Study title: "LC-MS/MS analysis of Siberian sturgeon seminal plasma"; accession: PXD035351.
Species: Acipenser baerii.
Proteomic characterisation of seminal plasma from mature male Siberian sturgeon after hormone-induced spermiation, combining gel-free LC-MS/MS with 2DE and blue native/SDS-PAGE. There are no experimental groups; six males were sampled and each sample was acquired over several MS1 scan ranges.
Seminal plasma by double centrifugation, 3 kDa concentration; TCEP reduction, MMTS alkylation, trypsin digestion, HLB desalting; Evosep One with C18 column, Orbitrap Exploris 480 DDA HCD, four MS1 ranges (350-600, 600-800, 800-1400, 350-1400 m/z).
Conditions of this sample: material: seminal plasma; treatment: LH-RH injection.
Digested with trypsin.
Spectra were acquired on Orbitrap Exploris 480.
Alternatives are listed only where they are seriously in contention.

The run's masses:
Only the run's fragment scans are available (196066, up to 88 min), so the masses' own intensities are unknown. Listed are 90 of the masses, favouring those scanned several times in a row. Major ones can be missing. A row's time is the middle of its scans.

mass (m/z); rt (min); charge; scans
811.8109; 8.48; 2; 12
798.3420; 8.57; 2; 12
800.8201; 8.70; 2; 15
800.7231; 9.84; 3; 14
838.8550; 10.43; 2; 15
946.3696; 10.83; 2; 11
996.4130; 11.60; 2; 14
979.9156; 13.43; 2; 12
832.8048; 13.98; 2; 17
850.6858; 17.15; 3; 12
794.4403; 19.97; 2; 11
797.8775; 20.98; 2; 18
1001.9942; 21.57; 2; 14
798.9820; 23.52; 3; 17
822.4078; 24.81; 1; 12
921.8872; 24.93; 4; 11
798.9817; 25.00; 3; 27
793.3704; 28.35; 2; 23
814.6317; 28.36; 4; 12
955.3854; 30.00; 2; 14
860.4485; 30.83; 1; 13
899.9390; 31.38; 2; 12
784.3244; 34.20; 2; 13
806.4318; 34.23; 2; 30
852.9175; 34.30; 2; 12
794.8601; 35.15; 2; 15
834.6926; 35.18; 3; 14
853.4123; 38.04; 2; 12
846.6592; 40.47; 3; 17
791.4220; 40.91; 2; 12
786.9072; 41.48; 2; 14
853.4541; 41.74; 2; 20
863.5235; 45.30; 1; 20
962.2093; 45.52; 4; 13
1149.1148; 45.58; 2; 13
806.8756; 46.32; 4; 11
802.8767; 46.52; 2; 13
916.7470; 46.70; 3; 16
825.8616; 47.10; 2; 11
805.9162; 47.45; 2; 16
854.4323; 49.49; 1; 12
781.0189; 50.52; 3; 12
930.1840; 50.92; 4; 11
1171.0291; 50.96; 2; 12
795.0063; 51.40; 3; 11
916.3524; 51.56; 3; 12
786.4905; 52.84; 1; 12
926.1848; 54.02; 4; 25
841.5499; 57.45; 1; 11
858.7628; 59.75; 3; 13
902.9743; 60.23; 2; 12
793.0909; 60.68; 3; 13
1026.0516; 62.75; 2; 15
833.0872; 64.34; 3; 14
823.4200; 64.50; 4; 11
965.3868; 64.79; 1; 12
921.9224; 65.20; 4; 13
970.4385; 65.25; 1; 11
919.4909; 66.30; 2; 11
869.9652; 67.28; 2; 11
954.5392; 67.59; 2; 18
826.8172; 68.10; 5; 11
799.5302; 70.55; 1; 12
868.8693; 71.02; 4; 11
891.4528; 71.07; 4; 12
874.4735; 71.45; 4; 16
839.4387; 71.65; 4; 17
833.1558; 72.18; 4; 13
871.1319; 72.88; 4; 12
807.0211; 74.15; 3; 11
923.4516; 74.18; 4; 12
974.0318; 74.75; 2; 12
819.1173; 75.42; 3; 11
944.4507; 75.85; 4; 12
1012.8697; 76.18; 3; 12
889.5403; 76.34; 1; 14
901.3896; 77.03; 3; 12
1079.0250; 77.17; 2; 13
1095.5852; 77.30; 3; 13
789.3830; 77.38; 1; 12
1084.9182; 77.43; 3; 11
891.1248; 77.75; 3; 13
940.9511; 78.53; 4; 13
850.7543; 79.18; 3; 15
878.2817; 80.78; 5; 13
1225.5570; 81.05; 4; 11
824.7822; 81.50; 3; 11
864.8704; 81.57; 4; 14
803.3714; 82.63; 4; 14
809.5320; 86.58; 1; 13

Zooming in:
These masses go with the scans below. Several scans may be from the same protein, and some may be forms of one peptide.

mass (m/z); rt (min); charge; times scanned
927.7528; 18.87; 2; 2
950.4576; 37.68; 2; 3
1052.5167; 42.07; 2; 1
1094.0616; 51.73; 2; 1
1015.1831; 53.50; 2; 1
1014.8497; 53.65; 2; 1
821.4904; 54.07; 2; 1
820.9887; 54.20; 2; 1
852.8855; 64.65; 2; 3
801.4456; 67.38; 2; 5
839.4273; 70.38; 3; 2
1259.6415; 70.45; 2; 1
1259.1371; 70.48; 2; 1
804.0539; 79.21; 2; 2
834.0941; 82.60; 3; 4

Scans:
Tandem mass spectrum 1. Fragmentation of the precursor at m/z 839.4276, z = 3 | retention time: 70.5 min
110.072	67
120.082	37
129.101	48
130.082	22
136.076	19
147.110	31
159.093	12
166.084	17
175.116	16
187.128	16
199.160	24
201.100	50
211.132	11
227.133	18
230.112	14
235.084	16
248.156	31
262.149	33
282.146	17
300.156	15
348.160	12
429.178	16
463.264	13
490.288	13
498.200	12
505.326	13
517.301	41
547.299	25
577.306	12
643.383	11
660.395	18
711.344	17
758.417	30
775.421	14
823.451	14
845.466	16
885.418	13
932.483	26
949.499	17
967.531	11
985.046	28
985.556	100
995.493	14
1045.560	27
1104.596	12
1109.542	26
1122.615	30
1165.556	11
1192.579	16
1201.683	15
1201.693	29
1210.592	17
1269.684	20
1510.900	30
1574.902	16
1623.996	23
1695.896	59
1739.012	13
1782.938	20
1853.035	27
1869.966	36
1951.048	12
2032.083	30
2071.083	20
Ions assigned: 490.29 is y4, 660.40 is y6 +GI, 775.42 is y7 +D, 985.56 is y9 +PI, 1122.62 is y10 +H, 1269.68 is y11 +F, 1695.90 is y15, 1782.94 is y16 +S, 1869.97 is y17 +S, 300.16 is b3 +EAV, 1104.60 is y10-H2O, 282.15 is b3-H2O, 429.18 is b4-H2O, 348.16 is int M[Oxidation]SI, 711.34 is int PESLFH, 110.07 is immonium H, 120.08 is immonium F
Best candidate: EAVM[Oxidation]SISSPESLFHPIDGILETK
Match confidence: 99%
Source protein: Ras GTPase-activating protein 3 (EOD39_10362, A0A662YUA3, Acipenser ruthenus)

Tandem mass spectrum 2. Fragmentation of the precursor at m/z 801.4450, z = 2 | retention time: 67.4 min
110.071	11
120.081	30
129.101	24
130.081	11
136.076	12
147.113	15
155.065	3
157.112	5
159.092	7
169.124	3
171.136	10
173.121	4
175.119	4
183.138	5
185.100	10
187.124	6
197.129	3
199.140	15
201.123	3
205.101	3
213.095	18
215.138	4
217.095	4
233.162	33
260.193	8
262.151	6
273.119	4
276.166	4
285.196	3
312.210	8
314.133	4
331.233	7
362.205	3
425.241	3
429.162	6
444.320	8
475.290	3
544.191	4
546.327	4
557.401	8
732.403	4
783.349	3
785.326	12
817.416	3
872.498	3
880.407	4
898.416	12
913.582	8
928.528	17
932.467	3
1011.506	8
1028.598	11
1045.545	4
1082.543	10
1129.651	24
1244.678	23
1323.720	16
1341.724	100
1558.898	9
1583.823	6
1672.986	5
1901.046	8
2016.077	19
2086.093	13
Ions assigned: 147.11 is y1 +K, 260.19 is y2 +L, 331.23 is y3 +A, 444.32 is y4 +L, 557.40 is y5 +I, 913.58 is y8 +DQI, 1028.60 is y9 +D, 1129.65 is y10 +T, 1244.68 is y11 +D, 1341.72 is y12 +P, 129.10 is y1-H2O, 1323.72 is y12-H2O, 233.16 is a2, 314.13 is int PDT, 429.16 is int PDTD, 544.19 is int PDTDD, 120.08 is immonium F
Best candidate: FIPDTDDQIILALK
Match confidence: 99%
Source protein: Soluble calcium-activated nucleotidase 1 (EOD39_0800, A0A662YZT8, Acipenser ruthenus)

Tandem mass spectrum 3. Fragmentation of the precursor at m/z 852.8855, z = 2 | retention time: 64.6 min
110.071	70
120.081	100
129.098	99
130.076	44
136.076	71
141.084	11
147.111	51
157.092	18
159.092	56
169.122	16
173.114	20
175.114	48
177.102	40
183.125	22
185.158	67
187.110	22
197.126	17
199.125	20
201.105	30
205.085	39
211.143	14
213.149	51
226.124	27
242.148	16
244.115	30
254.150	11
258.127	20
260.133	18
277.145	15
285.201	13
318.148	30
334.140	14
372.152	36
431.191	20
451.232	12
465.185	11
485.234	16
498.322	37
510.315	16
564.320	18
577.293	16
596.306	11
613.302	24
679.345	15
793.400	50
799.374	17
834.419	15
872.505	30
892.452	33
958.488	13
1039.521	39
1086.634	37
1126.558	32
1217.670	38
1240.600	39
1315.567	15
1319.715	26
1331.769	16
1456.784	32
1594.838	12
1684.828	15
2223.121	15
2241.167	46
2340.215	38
Ions assigned: 451.23 is y3 +FER, 564.32 is y4 +I, 679.35 is y5 +D, 892.45 is y7 +VN, 1039.52 is y8 +F, 1126.56 is y9 +S, 1240.60 is y10 +N, 318.15 is b3 +M[Oxidation]GI, 465.19 is b4 +M[Oxidation], 254.15 is b3-CH4SO, 120.08 is immonium F
Best candidate: M[Oxidation]GIM[Oxidation]NSFVNDIFER
Match confidence: 99%
Source protein: Histone H2B (EOD39_11511, A0A444UNI9, Acipenser ruthenus)

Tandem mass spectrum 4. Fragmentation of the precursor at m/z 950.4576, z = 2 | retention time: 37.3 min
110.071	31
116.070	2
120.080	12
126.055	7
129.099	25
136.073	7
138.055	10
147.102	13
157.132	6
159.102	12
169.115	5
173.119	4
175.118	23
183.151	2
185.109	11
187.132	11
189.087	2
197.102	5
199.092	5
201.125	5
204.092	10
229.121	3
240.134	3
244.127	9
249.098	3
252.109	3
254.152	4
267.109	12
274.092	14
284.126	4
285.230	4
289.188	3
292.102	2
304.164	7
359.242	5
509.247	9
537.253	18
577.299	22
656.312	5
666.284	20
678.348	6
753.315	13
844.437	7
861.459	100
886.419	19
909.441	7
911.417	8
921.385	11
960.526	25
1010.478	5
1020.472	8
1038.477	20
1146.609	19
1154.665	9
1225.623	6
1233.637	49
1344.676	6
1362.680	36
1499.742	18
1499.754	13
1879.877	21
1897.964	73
Ions assigned: 175.12 is y1 +R, 359.24 is y3 +AL, 861.46 is y7, 960.53 is y8 +V, 1146.61 is y9 +W, 1233.64 is y10 +S, 1362.68 is y11 +E, 1499.74 is y12 +H, 666.28 is b6, 753.32 is b7 +S, 1038.48 is b9 +WV, 844.44 is y7-NH3, 1344.68 is y11-H2O, 921.39 is b8-H2O, 249.10 is int EH-H2O, 267.11 is int EH, 110.07 is immonium H, 136.07 is immonium Y
Best candidate: GNVEHESWVPQYNALR via the M+1 peak
Match confidence: 99%
Source protein: Soluble calcium-activated nucleotidase 1 (EOD39_0800, A0A662YZT8, Acipenser ruthenus)

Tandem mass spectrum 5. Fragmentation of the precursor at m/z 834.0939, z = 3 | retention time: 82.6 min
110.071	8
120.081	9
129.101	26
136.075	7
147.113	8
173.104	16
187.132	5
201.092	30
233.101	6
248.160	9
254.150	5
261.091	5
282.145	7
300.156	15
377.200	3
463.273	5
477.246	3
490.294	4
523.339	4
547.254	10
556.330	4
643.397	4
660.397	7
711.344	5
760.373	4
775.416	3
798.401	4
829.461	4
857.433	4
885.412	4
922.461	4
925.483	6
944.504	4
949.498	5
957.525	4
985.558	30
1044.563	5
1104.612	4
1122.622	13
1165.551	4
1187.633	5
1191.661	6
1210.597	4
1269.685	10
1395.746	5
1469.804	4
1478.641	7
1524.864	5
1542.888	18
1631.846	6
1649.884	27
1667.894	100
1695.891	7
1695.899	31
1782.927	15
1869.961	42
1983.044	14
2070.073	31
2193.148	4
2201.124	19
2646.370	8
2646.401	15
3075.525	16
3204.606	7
Relative to scan 1, this peptide measures about 16.00 Da lighter. The peaks in common include that scan's y6, y7, y9, y10, y11, y15, y16 and y17.
Ions assigned: 147.11 is y1 +K, 248.16 is y2 +T, 377.20 is y3 +E, 490.29 is y4 +L, 660.40 is y6 +GI, 775.42 is y7 +D, 985.56 is y9 +PI, 1122.62 is y10 +H, 1269.69 is y11 +F, 1469.80 is y13 +SL, 1695.90 is y15 +PE, 1782.93 is y16 +S, 1869.96 is y17 +S, 1983.04 is y18 +I, 2070.07 is y19 +S, 2201.12 is y20 +M, 300.16 is b3 +EAV, 129.10 is y1-H2O, 1104.61 is y10-H2O, 282.15 is b3-H2O, 711.34 is int PESLFH, 110.07 is immonium H, 120.08 is immonium F
Best candidate: EAVMSISSPESLFHPIDGILETK
Match confidence: 99%
Source protein: Ras GTPase-activating protein 3 (EOD39_10362, A0A662YUA3, Acipenser ruthenus)

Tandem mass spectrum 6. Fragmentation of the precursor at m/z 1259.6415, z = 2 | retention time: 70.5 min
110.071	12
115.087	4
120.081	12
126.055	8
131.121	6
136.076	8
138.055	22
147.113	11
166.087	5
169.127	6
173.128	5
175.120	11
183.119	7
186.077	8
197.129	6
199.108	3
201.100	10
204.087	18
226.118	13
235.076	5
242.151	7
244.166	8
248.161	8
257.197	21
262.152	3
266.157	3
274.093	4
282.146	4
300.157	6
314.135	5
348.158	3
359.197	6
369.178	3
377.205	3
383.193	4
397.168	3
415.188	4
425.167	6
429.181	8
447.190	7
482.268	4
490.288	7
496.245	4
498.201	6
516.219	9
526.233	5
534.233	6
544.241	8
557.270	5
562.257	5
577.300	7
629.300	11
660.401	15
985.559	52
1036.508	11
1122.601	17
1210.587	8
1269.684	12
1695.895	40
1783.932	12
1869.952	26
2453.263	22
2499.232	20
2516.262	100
Ions assigned: 147.11 is y1 +K, 248.16 is y2 +T, 377.21 is y3 +E, 490.29 is y4 +L, 660.40 is y6 +GI, 985.56 is y9 +PID, 1269.68 is y11 +FH, 1695.90 is y15, 1869.95 is y17 +SS, 300.16 is b3 +EAV, 447.19 is b4 +M[Oxidation], 359.20 is y3-H2O, 282.15 is b3-H2O, 383.19 is b4-CH4SO, 429.18 is b4-H2O, 516.22 is b5-H2O, 629.30 is b6-H2O, 2516.26 is prec, 314.14 is int SPE, 348.16 is int M[Oxidation]SI, 110.07 is immonium H, 120.08 is immonium F
Best candidate: EAVM[Oxidation]SISSPESLFHPIDGILETK via the M+2 peak
Match confidence: 99%
Source protein: Ras GTPase-activating protein 3 (EOD39_10362, A0A662YUA3, Acipenser ruthenus)

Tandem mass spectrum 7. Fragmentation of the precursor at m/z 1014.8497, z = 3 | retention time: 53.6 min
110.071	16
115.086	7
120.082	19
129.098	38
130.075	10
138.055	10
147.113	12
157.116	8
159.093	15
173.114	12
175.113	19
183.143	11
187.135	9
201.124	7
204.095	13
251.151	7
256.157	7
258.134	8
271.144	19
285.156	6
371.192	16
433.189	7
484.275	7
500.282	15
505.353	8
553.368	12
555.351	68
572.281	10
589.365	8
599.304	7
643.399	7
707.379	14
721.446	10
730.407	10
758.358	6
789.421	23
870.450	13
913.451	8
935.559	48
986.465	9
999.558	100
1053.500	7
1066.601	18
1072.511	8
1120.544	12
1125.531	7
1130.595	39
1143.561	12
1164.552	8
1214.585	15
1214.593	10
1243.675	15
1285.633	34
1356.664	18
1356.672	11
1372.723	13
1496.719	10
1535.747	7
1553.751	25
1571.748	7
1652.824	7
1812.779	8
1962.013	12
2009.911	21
Ions assigned: 147.11 is y1 +K, 555.35 is y5, 789.42 is y7 +SM[Oxidation], 999.56 is y9 +PI, 500.28 is y9²⁺, 1130.60 is y10 +M, 1243.68 is y11 +I, 1372.72 is y12 +E, 371.19 is b4, 484.28 is b5 +I, 599.30 is b6 +D, 1143.56 is b11, 572.28 is b11²⁺, 1214.59 is b12 +A, 1285.63 is b13 +A, 1356.66 is b14 +A, 1571.75 is b17 +GTG, 935.56 is y9-CH4SO, 1066.60 is y10-CH4SO, 870.45 is y17-H2O²⁺, 1125.53 is b11-H2O, 1496.72 is b16-H2O, 1553.75 is b17-H2O, 1652.82 is b18-H2O, 115.09 is a2, 201.12 is int IS
Best candidate: AAIDIDEKGTEAAAGTGVEIMPISM[Oxidation]PPTLK
Match confidence: 75%
Source protein: Thyroxine-binding globulin (EOD39_13583, A0A662YNS4, Acipenser ruthenus), if the peptide is right

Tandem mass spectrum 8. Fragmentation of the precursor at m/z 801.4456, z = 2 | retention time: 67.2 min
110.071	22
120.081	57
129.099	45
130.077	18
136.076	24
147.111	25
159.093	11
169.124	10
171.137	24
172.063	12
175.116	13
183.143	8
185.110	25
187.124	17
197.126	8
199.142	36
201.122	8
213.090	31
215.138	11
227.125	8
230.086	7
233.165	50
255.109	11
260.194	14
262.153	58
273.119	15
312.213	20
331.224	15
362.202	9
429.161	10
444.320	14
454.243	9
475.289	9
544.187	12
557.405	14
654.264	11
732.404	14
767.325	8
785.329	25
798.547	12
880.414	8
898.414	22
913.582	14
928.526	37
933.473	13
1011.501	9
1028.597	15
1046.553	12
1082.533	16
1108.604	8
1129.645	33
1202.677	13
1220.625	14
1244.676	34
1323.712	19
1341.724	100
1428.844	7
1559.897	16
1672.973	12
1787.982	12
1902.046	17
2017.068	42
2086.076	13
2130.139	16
Same precursor as scan 2 and at about the same time. Recurring here: that scan's y2, y4, y5, y8, y9, y10, y11 and y12.
Ions assigned: 147.11 is y1 +K, 260.19 is y2 +L, 444.32 is y4 +LA, 557.41 is y5 +I, 798.55 is y7 +QI, 913.58 is y8 +D, 1028.60 is y9 +D, 1129.65 is y10 +T, 1244.68 is y11 +D, 1341.72 is y12 +P, 1323.71 is y12-H2O, 233.17 is a2, 429.16 is int PDTD, 544.19 is int PDTDD, 120.08 is immonium F
Best candidate: FIPDTDDQIILALK
Match confidence: 99%
Source protein: Soluble calcium-activated nucleotidase 1 (EOD39_0800, A0A662YZT8, Acipenser ruthenus)

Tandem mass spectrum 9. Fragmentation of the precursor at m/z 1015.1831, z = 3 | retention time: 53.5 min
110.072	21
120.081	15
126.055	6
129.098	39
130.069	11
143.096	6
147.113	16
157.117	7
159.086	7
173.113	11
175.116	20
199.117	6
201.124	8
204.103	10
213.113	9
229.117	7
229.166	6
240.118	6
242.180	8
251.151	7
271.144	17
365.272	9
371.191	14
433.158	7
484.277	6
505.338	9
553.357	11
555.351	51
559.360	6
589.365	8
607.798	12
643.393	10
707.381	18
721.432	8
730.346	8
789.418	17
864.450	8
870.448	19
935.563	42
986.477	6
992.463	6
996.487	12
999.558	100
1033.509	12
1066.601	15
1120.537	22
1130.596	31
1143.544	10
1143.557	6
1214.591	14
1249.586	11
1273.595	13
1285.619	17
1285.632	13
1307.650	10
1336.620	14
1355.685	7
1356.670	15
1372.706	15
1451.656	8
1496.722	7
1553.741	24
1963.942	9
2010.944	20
Ions assigned: 147.11 is y1 +K, 555.35 is y5, 789.42 is y7 +SM[Oxidation], 999.56 is y9 +PI, 1130.60 is y10 +M, 371.19 is b4, 484.28 is b5 +I, 1143.56 is b11, 1214.59 is b12 +A, 607.80 is b12²⁺, 1285.63 is b13 +A, 1356.67 is b14 +A, 935.56 is y9-CH4SO, 1066.60 is y10-CH4SO, 1355.69 is y12-NH3, 1496.72 is b16-H2O, 1553.74 is b17-H2O, 201.12 is int IS, 229.12 is int ID
Best candidate: AAIDIDEKGTEAAAGTGVEIMPISM[Oxidation]PPTLK via the M+1 peak
Match confidence: 90%
Source protein: Thyroxine-binding globulin (EOD39_13583, A0A662YNS4, Acipenser ruthenus)

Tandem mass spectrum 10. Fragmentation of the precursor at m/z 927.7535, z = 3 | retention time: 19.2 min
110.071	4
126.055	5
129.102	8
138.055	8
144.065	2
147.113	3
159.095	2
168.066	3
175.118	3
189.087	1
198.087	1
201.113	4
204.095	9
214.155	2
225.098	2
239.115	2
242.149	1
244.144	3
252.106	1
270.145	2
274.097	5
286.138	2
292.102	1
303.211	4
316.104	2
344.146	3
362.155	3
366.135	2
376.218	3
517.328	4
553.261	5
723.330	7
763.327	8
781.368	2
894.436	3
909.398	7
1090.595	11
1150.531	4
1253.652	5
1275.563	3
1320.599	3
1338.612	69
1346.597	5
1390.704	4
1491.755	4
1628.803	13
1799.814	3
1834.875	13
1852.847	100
Ions assigned: none
Best candidate: no confident match

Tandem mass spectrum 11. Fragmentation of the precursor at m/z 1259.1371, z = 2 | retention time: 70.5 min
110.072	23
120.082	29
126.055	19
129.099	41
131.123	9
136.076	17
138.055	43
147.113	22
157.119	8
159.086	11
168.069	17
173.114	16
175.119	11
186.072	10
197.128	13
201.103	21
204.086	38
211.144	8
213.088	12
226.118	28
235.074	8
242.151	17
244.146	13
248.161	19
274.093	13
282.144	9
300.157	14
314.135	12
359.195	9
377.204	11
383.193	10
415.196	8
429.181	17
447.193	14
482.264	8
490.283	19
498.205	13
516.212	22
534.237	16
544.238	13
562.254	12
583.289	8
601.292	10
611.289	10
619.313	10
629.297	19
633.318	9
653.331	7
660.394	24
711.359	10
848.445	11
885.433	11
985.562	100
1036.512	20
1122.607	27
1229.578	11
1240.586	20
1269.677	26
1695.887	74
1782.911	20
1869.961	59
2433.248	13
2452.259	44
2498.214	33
Ions assigned: 147.11 is y1 +K, 248.16 is y2 +T, 377.20 is y3 +E, 490.28 is y4 +L, 660.39 is y6 +GI, 985.56 is y9 +PID, 1122.61 is y10 +H, 1269.68 is y11 +F, 1695.89 is y15, 848.45 is y15²⁺, 1782.91 is y16 +S, 1869.96 is y17 +S, 300.16 is b3 +EAV, 447.19 is b4 +M[Oxidation], 359.20 is y3-H2O, 282.14 is b3-H2O, 383.19 is b4-CH4SO, 429.18 is b4-H2O, 516.21 is b5-H2O, 629.30 is b6-H2O, 1229.58 is b12-H2O, 211.14 is int PI, 235.07 is int M[Oxidation]S, 314.14 is int SPE, 110.07 is immonium H, 120.08 is immonium F
Best candidate: EAVM[Oxidation]SISSPESLFHPIDGILETK via the M+1 peak
Match confidence: 99%
Source protein: Ras GTPase-activating protein 3 (EOD39_10362, A0A662YUA3, Acipenser ruthenus)

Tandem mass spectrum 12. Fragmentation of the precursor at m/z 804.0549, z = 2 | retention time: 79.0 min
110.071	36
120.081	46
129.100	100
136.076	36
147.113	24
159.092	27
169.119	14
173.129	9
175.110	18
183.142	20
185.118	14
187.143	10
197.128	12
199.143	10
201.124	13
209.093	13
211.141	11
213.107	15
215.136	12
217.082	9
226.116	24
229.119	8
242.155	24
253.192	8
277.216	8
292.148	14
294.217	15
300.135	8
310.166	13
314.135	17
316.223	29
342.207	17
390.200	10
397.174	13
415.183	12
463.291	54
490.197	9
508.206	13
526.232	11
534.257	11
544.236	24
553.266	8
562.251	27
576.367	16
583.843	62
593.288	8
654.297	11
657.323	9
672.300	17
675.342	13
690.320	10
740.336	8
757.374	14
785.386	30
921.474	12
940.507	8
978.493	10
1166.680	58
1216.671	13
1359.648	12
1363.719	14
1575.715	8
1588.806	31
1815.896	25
Ions assigned: none
Best candidate: unassigned

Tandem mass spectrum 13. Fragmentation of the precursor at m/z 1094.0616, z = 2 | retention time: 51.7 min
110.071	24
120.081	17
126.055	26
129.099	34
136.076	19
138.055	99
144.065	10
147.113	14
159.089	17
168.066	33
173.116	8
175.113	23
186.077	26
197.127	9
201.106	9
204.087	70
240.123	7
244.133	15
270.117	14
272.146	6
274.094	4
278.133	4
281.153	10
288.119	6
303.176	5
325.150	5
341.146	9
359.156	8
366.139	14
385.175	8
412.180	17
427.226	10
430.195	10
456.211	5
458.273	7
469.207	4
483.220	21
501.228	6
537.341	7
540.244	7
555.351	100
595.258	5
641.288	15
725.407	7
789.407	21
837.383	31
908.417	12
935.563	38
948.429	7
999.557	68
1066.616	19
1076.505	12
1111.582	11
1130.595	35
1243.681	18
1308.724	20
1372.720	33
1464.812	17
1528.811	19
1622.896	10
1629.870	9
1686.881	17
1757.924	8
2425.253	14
Ions assigned: 147.11 is y1 +K, 555.35 is y5, 789.41 is y7 +SM[Oxidation], 999.56 is y9 +PI, 1130.60 is y10 +M, 1243.68 is y11 +I, 1372.72 is y12 +E, 1528.81 is y14 +GV, 1629.87 is y15 +T, 1686.88 is y16 +G, 1757.92 is y17 +A, 288.12 is b3 +GTE, 359.16 is b4 +A, 430.20 is b5 +A, 501.23 is b6 +A, 537.34 is y5-H2O, 1308.72 is y12-CH4SO, 1464.81 is y14-CH4SO, 341.15 is b4-H2O, 412.18 is b5-H2O, 483.22 is b6-H2O, 540.24 is b7-H2O, 641.29 is b8-H2O
Best candidate: GTEAAAGTGVEIMPISM[Oxidation]PPTLK
Match confidence: 99%
Source protein: Thyroxine-binding globulin (EOD39_13583, A0A662YNS4, Acipenser ruthenus)

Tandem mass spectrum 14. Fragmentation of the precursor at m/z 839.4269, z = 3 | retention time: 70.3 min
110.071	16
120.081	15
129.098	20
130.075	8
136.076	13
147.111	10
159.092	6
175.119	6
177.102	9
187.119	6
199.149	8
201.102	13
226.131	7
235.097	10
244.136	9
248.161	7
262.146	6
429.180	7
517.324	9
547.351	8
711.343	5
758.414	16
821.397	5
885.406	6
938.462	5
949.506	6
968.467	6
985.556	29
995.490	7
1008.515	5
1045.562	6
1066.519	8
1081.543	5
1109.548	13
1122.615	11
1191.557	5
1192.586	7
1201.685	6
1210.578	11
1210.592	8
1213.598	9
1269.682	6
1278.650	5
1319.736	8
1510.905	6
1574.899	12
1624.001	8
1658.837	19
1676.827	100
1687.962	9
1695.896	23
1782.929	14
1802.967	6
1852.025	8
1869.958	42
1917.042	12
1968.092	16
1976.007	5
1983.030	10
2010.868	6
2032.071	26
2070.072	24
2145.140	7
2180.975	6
Same precursor as scan 1 and at about the same time. Recurring here: scan 1's y9, y10, y11, y15, y16 and y17.
Ions assigned: 147.11 is y1 +K, 248.16 is y2 +T, 985.56 is y9, 1122.62 is y10 +H, 1269.68 is y11 +F, 1695.90 is y15, 1782.93 is y16 +S, 1869.96 is y17 +S, 1983.03 is y18 +I, 2070.07 is y19 +S, 429.18 is b4-H2O, 711.34 is int PESLFH, 110.07 is immonium H, 120.08 is immonium F
Best candidate: EAVM[Oxidation]SISSPESLFHPIDGILETK
Match confidence: 90%
Source protein: Ras GTPase-activating protein 3 (EOD39_10362, A0A662YUA3, Acipenser ruthenus)

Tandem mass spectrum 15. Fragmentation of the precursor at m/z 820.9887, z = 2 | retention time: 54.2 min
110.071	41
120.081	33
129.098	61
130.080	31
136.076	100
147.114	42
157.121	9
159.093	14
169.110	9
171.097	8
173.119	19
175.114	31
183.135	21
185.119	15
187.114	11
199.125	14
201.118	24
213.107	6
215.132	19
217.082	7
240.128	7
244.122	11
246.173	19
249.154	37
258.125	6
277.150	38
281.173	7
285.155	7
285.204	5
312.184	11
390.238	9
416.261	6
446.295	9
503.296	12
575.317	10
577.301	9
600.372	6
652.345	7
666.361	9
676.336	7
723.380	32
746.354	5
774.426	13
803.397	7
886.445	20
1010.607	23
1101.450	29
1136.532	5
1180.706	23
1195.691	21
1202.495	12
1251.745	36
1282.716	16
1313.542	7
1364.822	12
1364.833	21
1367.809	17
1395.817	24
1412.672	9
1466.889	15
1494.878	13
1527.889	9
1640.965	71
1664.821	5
Ions assigned: 147.11 is y1 +K, 446.30 is y4 +SLV, 1010.61 is y9, 1180.71 is y11 +GL, 1251.75 is y12 +A, 1364.82 is y13 +I, 1527.89 is y14 +Y, 277.15 is b2 +LY, 390.24 is b3 +I, 1195.69 is b11, 1282.72 is b12 +S, 1395.82 is b13 +L, 1494.88 is b14 +V, 1367.81 is a13, 1640.97 is prec, 652.35 is int PRPVDS, 136.08 is immonium Y
Best candidate: LYIAGLPRPVDSLVK
Match confidence: 99%
Source protein: Ras GTPase-activating protein 3 (EOD39_10362, A0A662YUA3, Acipenser ruthenus)

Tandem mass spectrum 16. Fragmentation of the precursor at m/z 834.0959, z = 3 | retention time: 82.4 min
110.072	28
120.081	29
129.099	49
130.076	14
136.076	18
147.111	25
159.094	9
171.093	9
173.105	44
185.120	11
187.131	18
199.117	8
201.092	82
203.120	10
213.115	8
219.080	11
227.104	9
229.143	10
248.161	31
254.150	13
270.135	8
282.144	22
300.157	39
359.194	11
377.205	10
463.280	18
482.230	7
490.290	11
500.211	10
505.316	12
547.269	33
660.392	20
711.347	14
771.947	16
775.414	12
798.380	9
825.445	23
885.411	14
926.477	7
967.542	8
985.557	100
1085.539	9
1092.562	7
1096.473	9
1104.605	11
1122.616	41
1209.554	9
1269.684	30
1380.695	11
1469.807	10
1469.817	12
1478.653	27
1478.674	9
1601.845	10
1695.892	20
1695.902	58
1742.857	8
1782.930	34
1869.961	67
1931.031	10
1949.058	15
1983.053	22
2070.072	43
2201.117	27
The same precursor as scan 5 and at about the same time. Shared peaks include scan 5's y11, y13, y15, y16, y17, y18, y19 and y20.
Ions assigned: 147.11 is y1 +K, 248.16 is y2 +T, 377.21 is y3 +E, 490.29 is y4 +L, 660.39 is y6 +GI, 775.41 is y7 +D, 985.56 is y9 +PI, 1122.62 is y10 +H, 1269.68 is y11 +F, 1469.81 is y13 +SL, 1695.89 is y15 +PE, 1782.93 is y16 +S, 1869.96 is y17 +S, 1983.05 is y18 +I, 2070.07 is y19 +S, 2201.12 is y20 +M, 300.16 is b3 +EAV, 359.19 is y3-H2O, 967.54 is y9-H2O, 1104.61 is y10-H2O, 926.48 is y17-H2O²⁺, 1092.56 is y20-NH3²⁺, 282.14 is b3-H2O, 500.21 is b5-H2O, 219.08 is int MS, 227.10 is int PE, 711.35 is int PESLFH, 110.07 is immonium H, 120.08 is immonium F
Best candidate: EAVMSISSPESLFHPIDGILETK
Match confidence: 99%
Source protein: Ras GTPase-activating protein 3 (EOD39_10362, A0A662YUA3, Acipenser ruthenus)

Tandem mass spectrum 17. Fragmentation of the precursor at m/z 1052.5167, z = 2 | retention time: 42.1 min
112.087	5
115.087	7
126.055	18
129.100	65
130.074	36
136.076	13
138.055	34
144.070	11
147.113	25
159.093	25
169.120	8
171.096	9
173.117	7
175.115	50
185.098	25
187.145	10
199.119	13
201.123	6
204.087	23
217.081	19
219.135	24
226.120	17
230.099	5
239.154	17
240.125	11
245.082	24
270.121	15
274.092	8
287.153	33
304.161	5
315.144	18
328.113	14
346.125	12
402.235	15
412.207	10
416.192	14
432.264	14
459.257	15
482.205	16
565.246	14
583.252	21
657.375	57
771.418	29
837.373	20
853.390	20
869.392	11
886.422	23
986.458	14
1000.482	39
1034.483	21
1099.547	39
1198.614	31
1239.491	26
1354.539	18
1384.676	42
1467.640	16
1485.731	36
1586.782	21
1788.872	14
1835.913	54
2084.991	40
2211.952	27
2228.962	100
Ions assigned: 147.11 is y1 +K, 432.26 is y3 +WV, 657.38 is y5 +PQ, 771.42 is y6 +N, 1000.48 is y8 +ND, 1099.55 is y9 +V, 1198.61 is y10 +V, 1384.68 is y12 +GE, 1485.73 is y13 +T, 1586.78 is y14 +T, 1788.87 is y16 +TT, 315.14 is b2 +QW, 416.19 is b3 +T, 886.42 is y16-NH3²⁺, 986.46 is b9-H2O, 287.15 is a2, 159.09 is immonium W
Best candidate: QWTTTTGEVVNDNPQWVK via the M+1 peak
Match confidence: 99%
Source protein: Soluble calcium-activated nucleotidase 1 (EOD39_0800, A0A662YZT8, Acipenser ruthenus)

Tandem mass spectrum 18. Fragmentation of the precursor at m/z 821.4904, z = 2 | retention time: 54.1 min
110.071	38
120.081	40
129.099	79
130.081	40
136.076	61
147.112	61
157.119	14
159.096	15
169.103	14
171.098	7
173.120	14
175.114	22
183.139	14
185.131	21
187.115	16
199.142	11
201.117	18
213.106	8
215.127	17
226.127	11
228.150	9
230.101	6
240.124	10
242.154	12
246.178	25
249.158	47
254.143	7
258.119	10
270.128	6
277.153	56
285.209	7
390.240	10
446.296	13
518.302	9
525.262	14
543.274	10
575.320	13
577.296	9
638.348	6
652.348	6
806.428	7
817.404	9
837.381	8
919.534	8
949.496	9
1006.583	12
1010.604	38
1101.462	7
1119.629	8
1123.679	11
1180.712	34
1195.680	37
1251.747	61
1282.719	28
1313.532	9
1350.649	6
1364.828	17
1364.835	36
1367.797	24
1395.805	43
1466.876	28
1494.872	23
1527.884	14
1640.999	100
Ions assigned: 147.11 is y1 +K, 246.18 is y2 +V, 446.30 is y4 +SL, 1010.60 is y9, 1123.68 is y10 +L, 1180.71 is y11 +G, 1251.75 is y12 +A, 1364.83 is y13 +I, 1527.88 is y14 +Y, 277.15 is b2 +LY, 390.24 is b3 +I, 518.30 is b5 +AG, 1195.68 is b11, 1282.72 is b12 +S, 1395.81 is b13 +L, 1494.87 is b14 +V, 249.16 is a2, 1466.88 is a14, 136.08 is immonium Y
Best candidate: LYIAGLPRPVDSLVK via the M+1 peak
Match confidence: 99%
Source protein: Ras GTPase-activating protein 3 (EOD39_10362, A0A662YUA3, Acipenser ruthenus)

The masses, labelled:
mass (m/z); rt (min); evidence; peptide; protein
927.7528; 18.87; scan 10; unknown; -
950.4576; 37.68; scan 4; GNVEHESWVPQYNALR via the M+1 peak; Soluble calcium-activated nucleotidase 1 (A0A662YZT8)
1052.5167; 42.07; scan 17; QWTTTTGEVVNDNPQWVK via the M+1 peak; Soluble calcium-activated nucleotidase 1 (A0A662YZT8)
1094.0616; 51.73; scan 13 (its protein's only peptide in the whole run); GTEAAAGTGVEIMPISM[Oxidation]PPTLK; Thyroxine-binding globulin (A0A662YNS4) (rests on one peptide)
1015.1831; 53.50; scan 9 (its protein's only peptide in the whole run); AAIDIDEKGTEAAAGTGVEIMPISM[Oxidation]PPTLK via the M+1 peak; Thyroxine-binding globulin (A0A662YNS4) (rests on one peptide)
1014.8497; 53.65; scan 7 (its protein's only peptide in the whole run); AAIDIDEKGTEAAAGTGVEIMPISM[Oxidation]PPTLK (uncertain); Thyroxine-binding globulin (A0A662YNS4), if the peptide is right (rests on one peptide)
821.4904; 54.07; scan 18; LYIAGLPRPVDSLVK via the M+1 peak; Ras GTPase-activating protein 3 (A0A662YUA3)
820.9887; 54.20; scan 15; LYIAGLPRPVDSLVK; Ras GTPase-activating protein 3 (A0A662YUA3)
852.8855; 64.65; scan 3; M[Oxidation]GIM[Oxidation]NSFVNDIFER; Histone H2B (A0A444UNI9)
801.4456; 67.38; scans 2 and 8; FIPDTDDQIILALK; Soluble calcium-activated nucleotidase 1 (A0A662YZT8)
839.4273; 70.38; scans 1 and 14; EAVM[Oxidation]SISSPESLFHPIDGILETK; Ras GTPase-activating protein 3 (A0A662YUA3)
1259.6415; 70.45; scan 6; EAVM[Oxidation]SISSPESLFHPIDGILETK via the M+2 peak; Ras GTPase-activating protein 3 (A0A662YUA3)
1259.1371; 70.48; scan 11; EAVM[Oxidation]SISSPESLFHPIDGILETK via the M+1 peak; Ras GTPase-activating protein 3 (A0A662YUA3)
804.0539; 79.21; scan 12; unknown; -
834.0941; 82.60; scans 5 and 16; EAVMSISSPESLFHPIDGILETK; Ras GTPase-activating protein 3 (A0A662YUA3)

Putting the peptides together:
- Scans 1, 5, 6, 11, 14, 15, 16 and 18: 2 peptides of Ras GTPase-activating protein 3 (EOD39_10362, A0A662YUA3, Acipenser ruthenus). These scans cover residues 1902-1939 of its 2168 residues.
- Scans 2, 4, 8 and 17: 3 peptides of Soluble calcium-activated nucleotidase 1 (EOD39_0800, A0A662YZT8, Acipenser ruthenus). These scans cover residues 254-271, 277-292 and 371-384 of its 423 residues.
- Scans 9 and 13: 2 peptides of Thyroxine-binding globulin (EOD39_13583, A0A662YNS4, Acipenser ruthenus). These scans cover residues 359-388 of its 417 residues. Scan 7 may belong here too.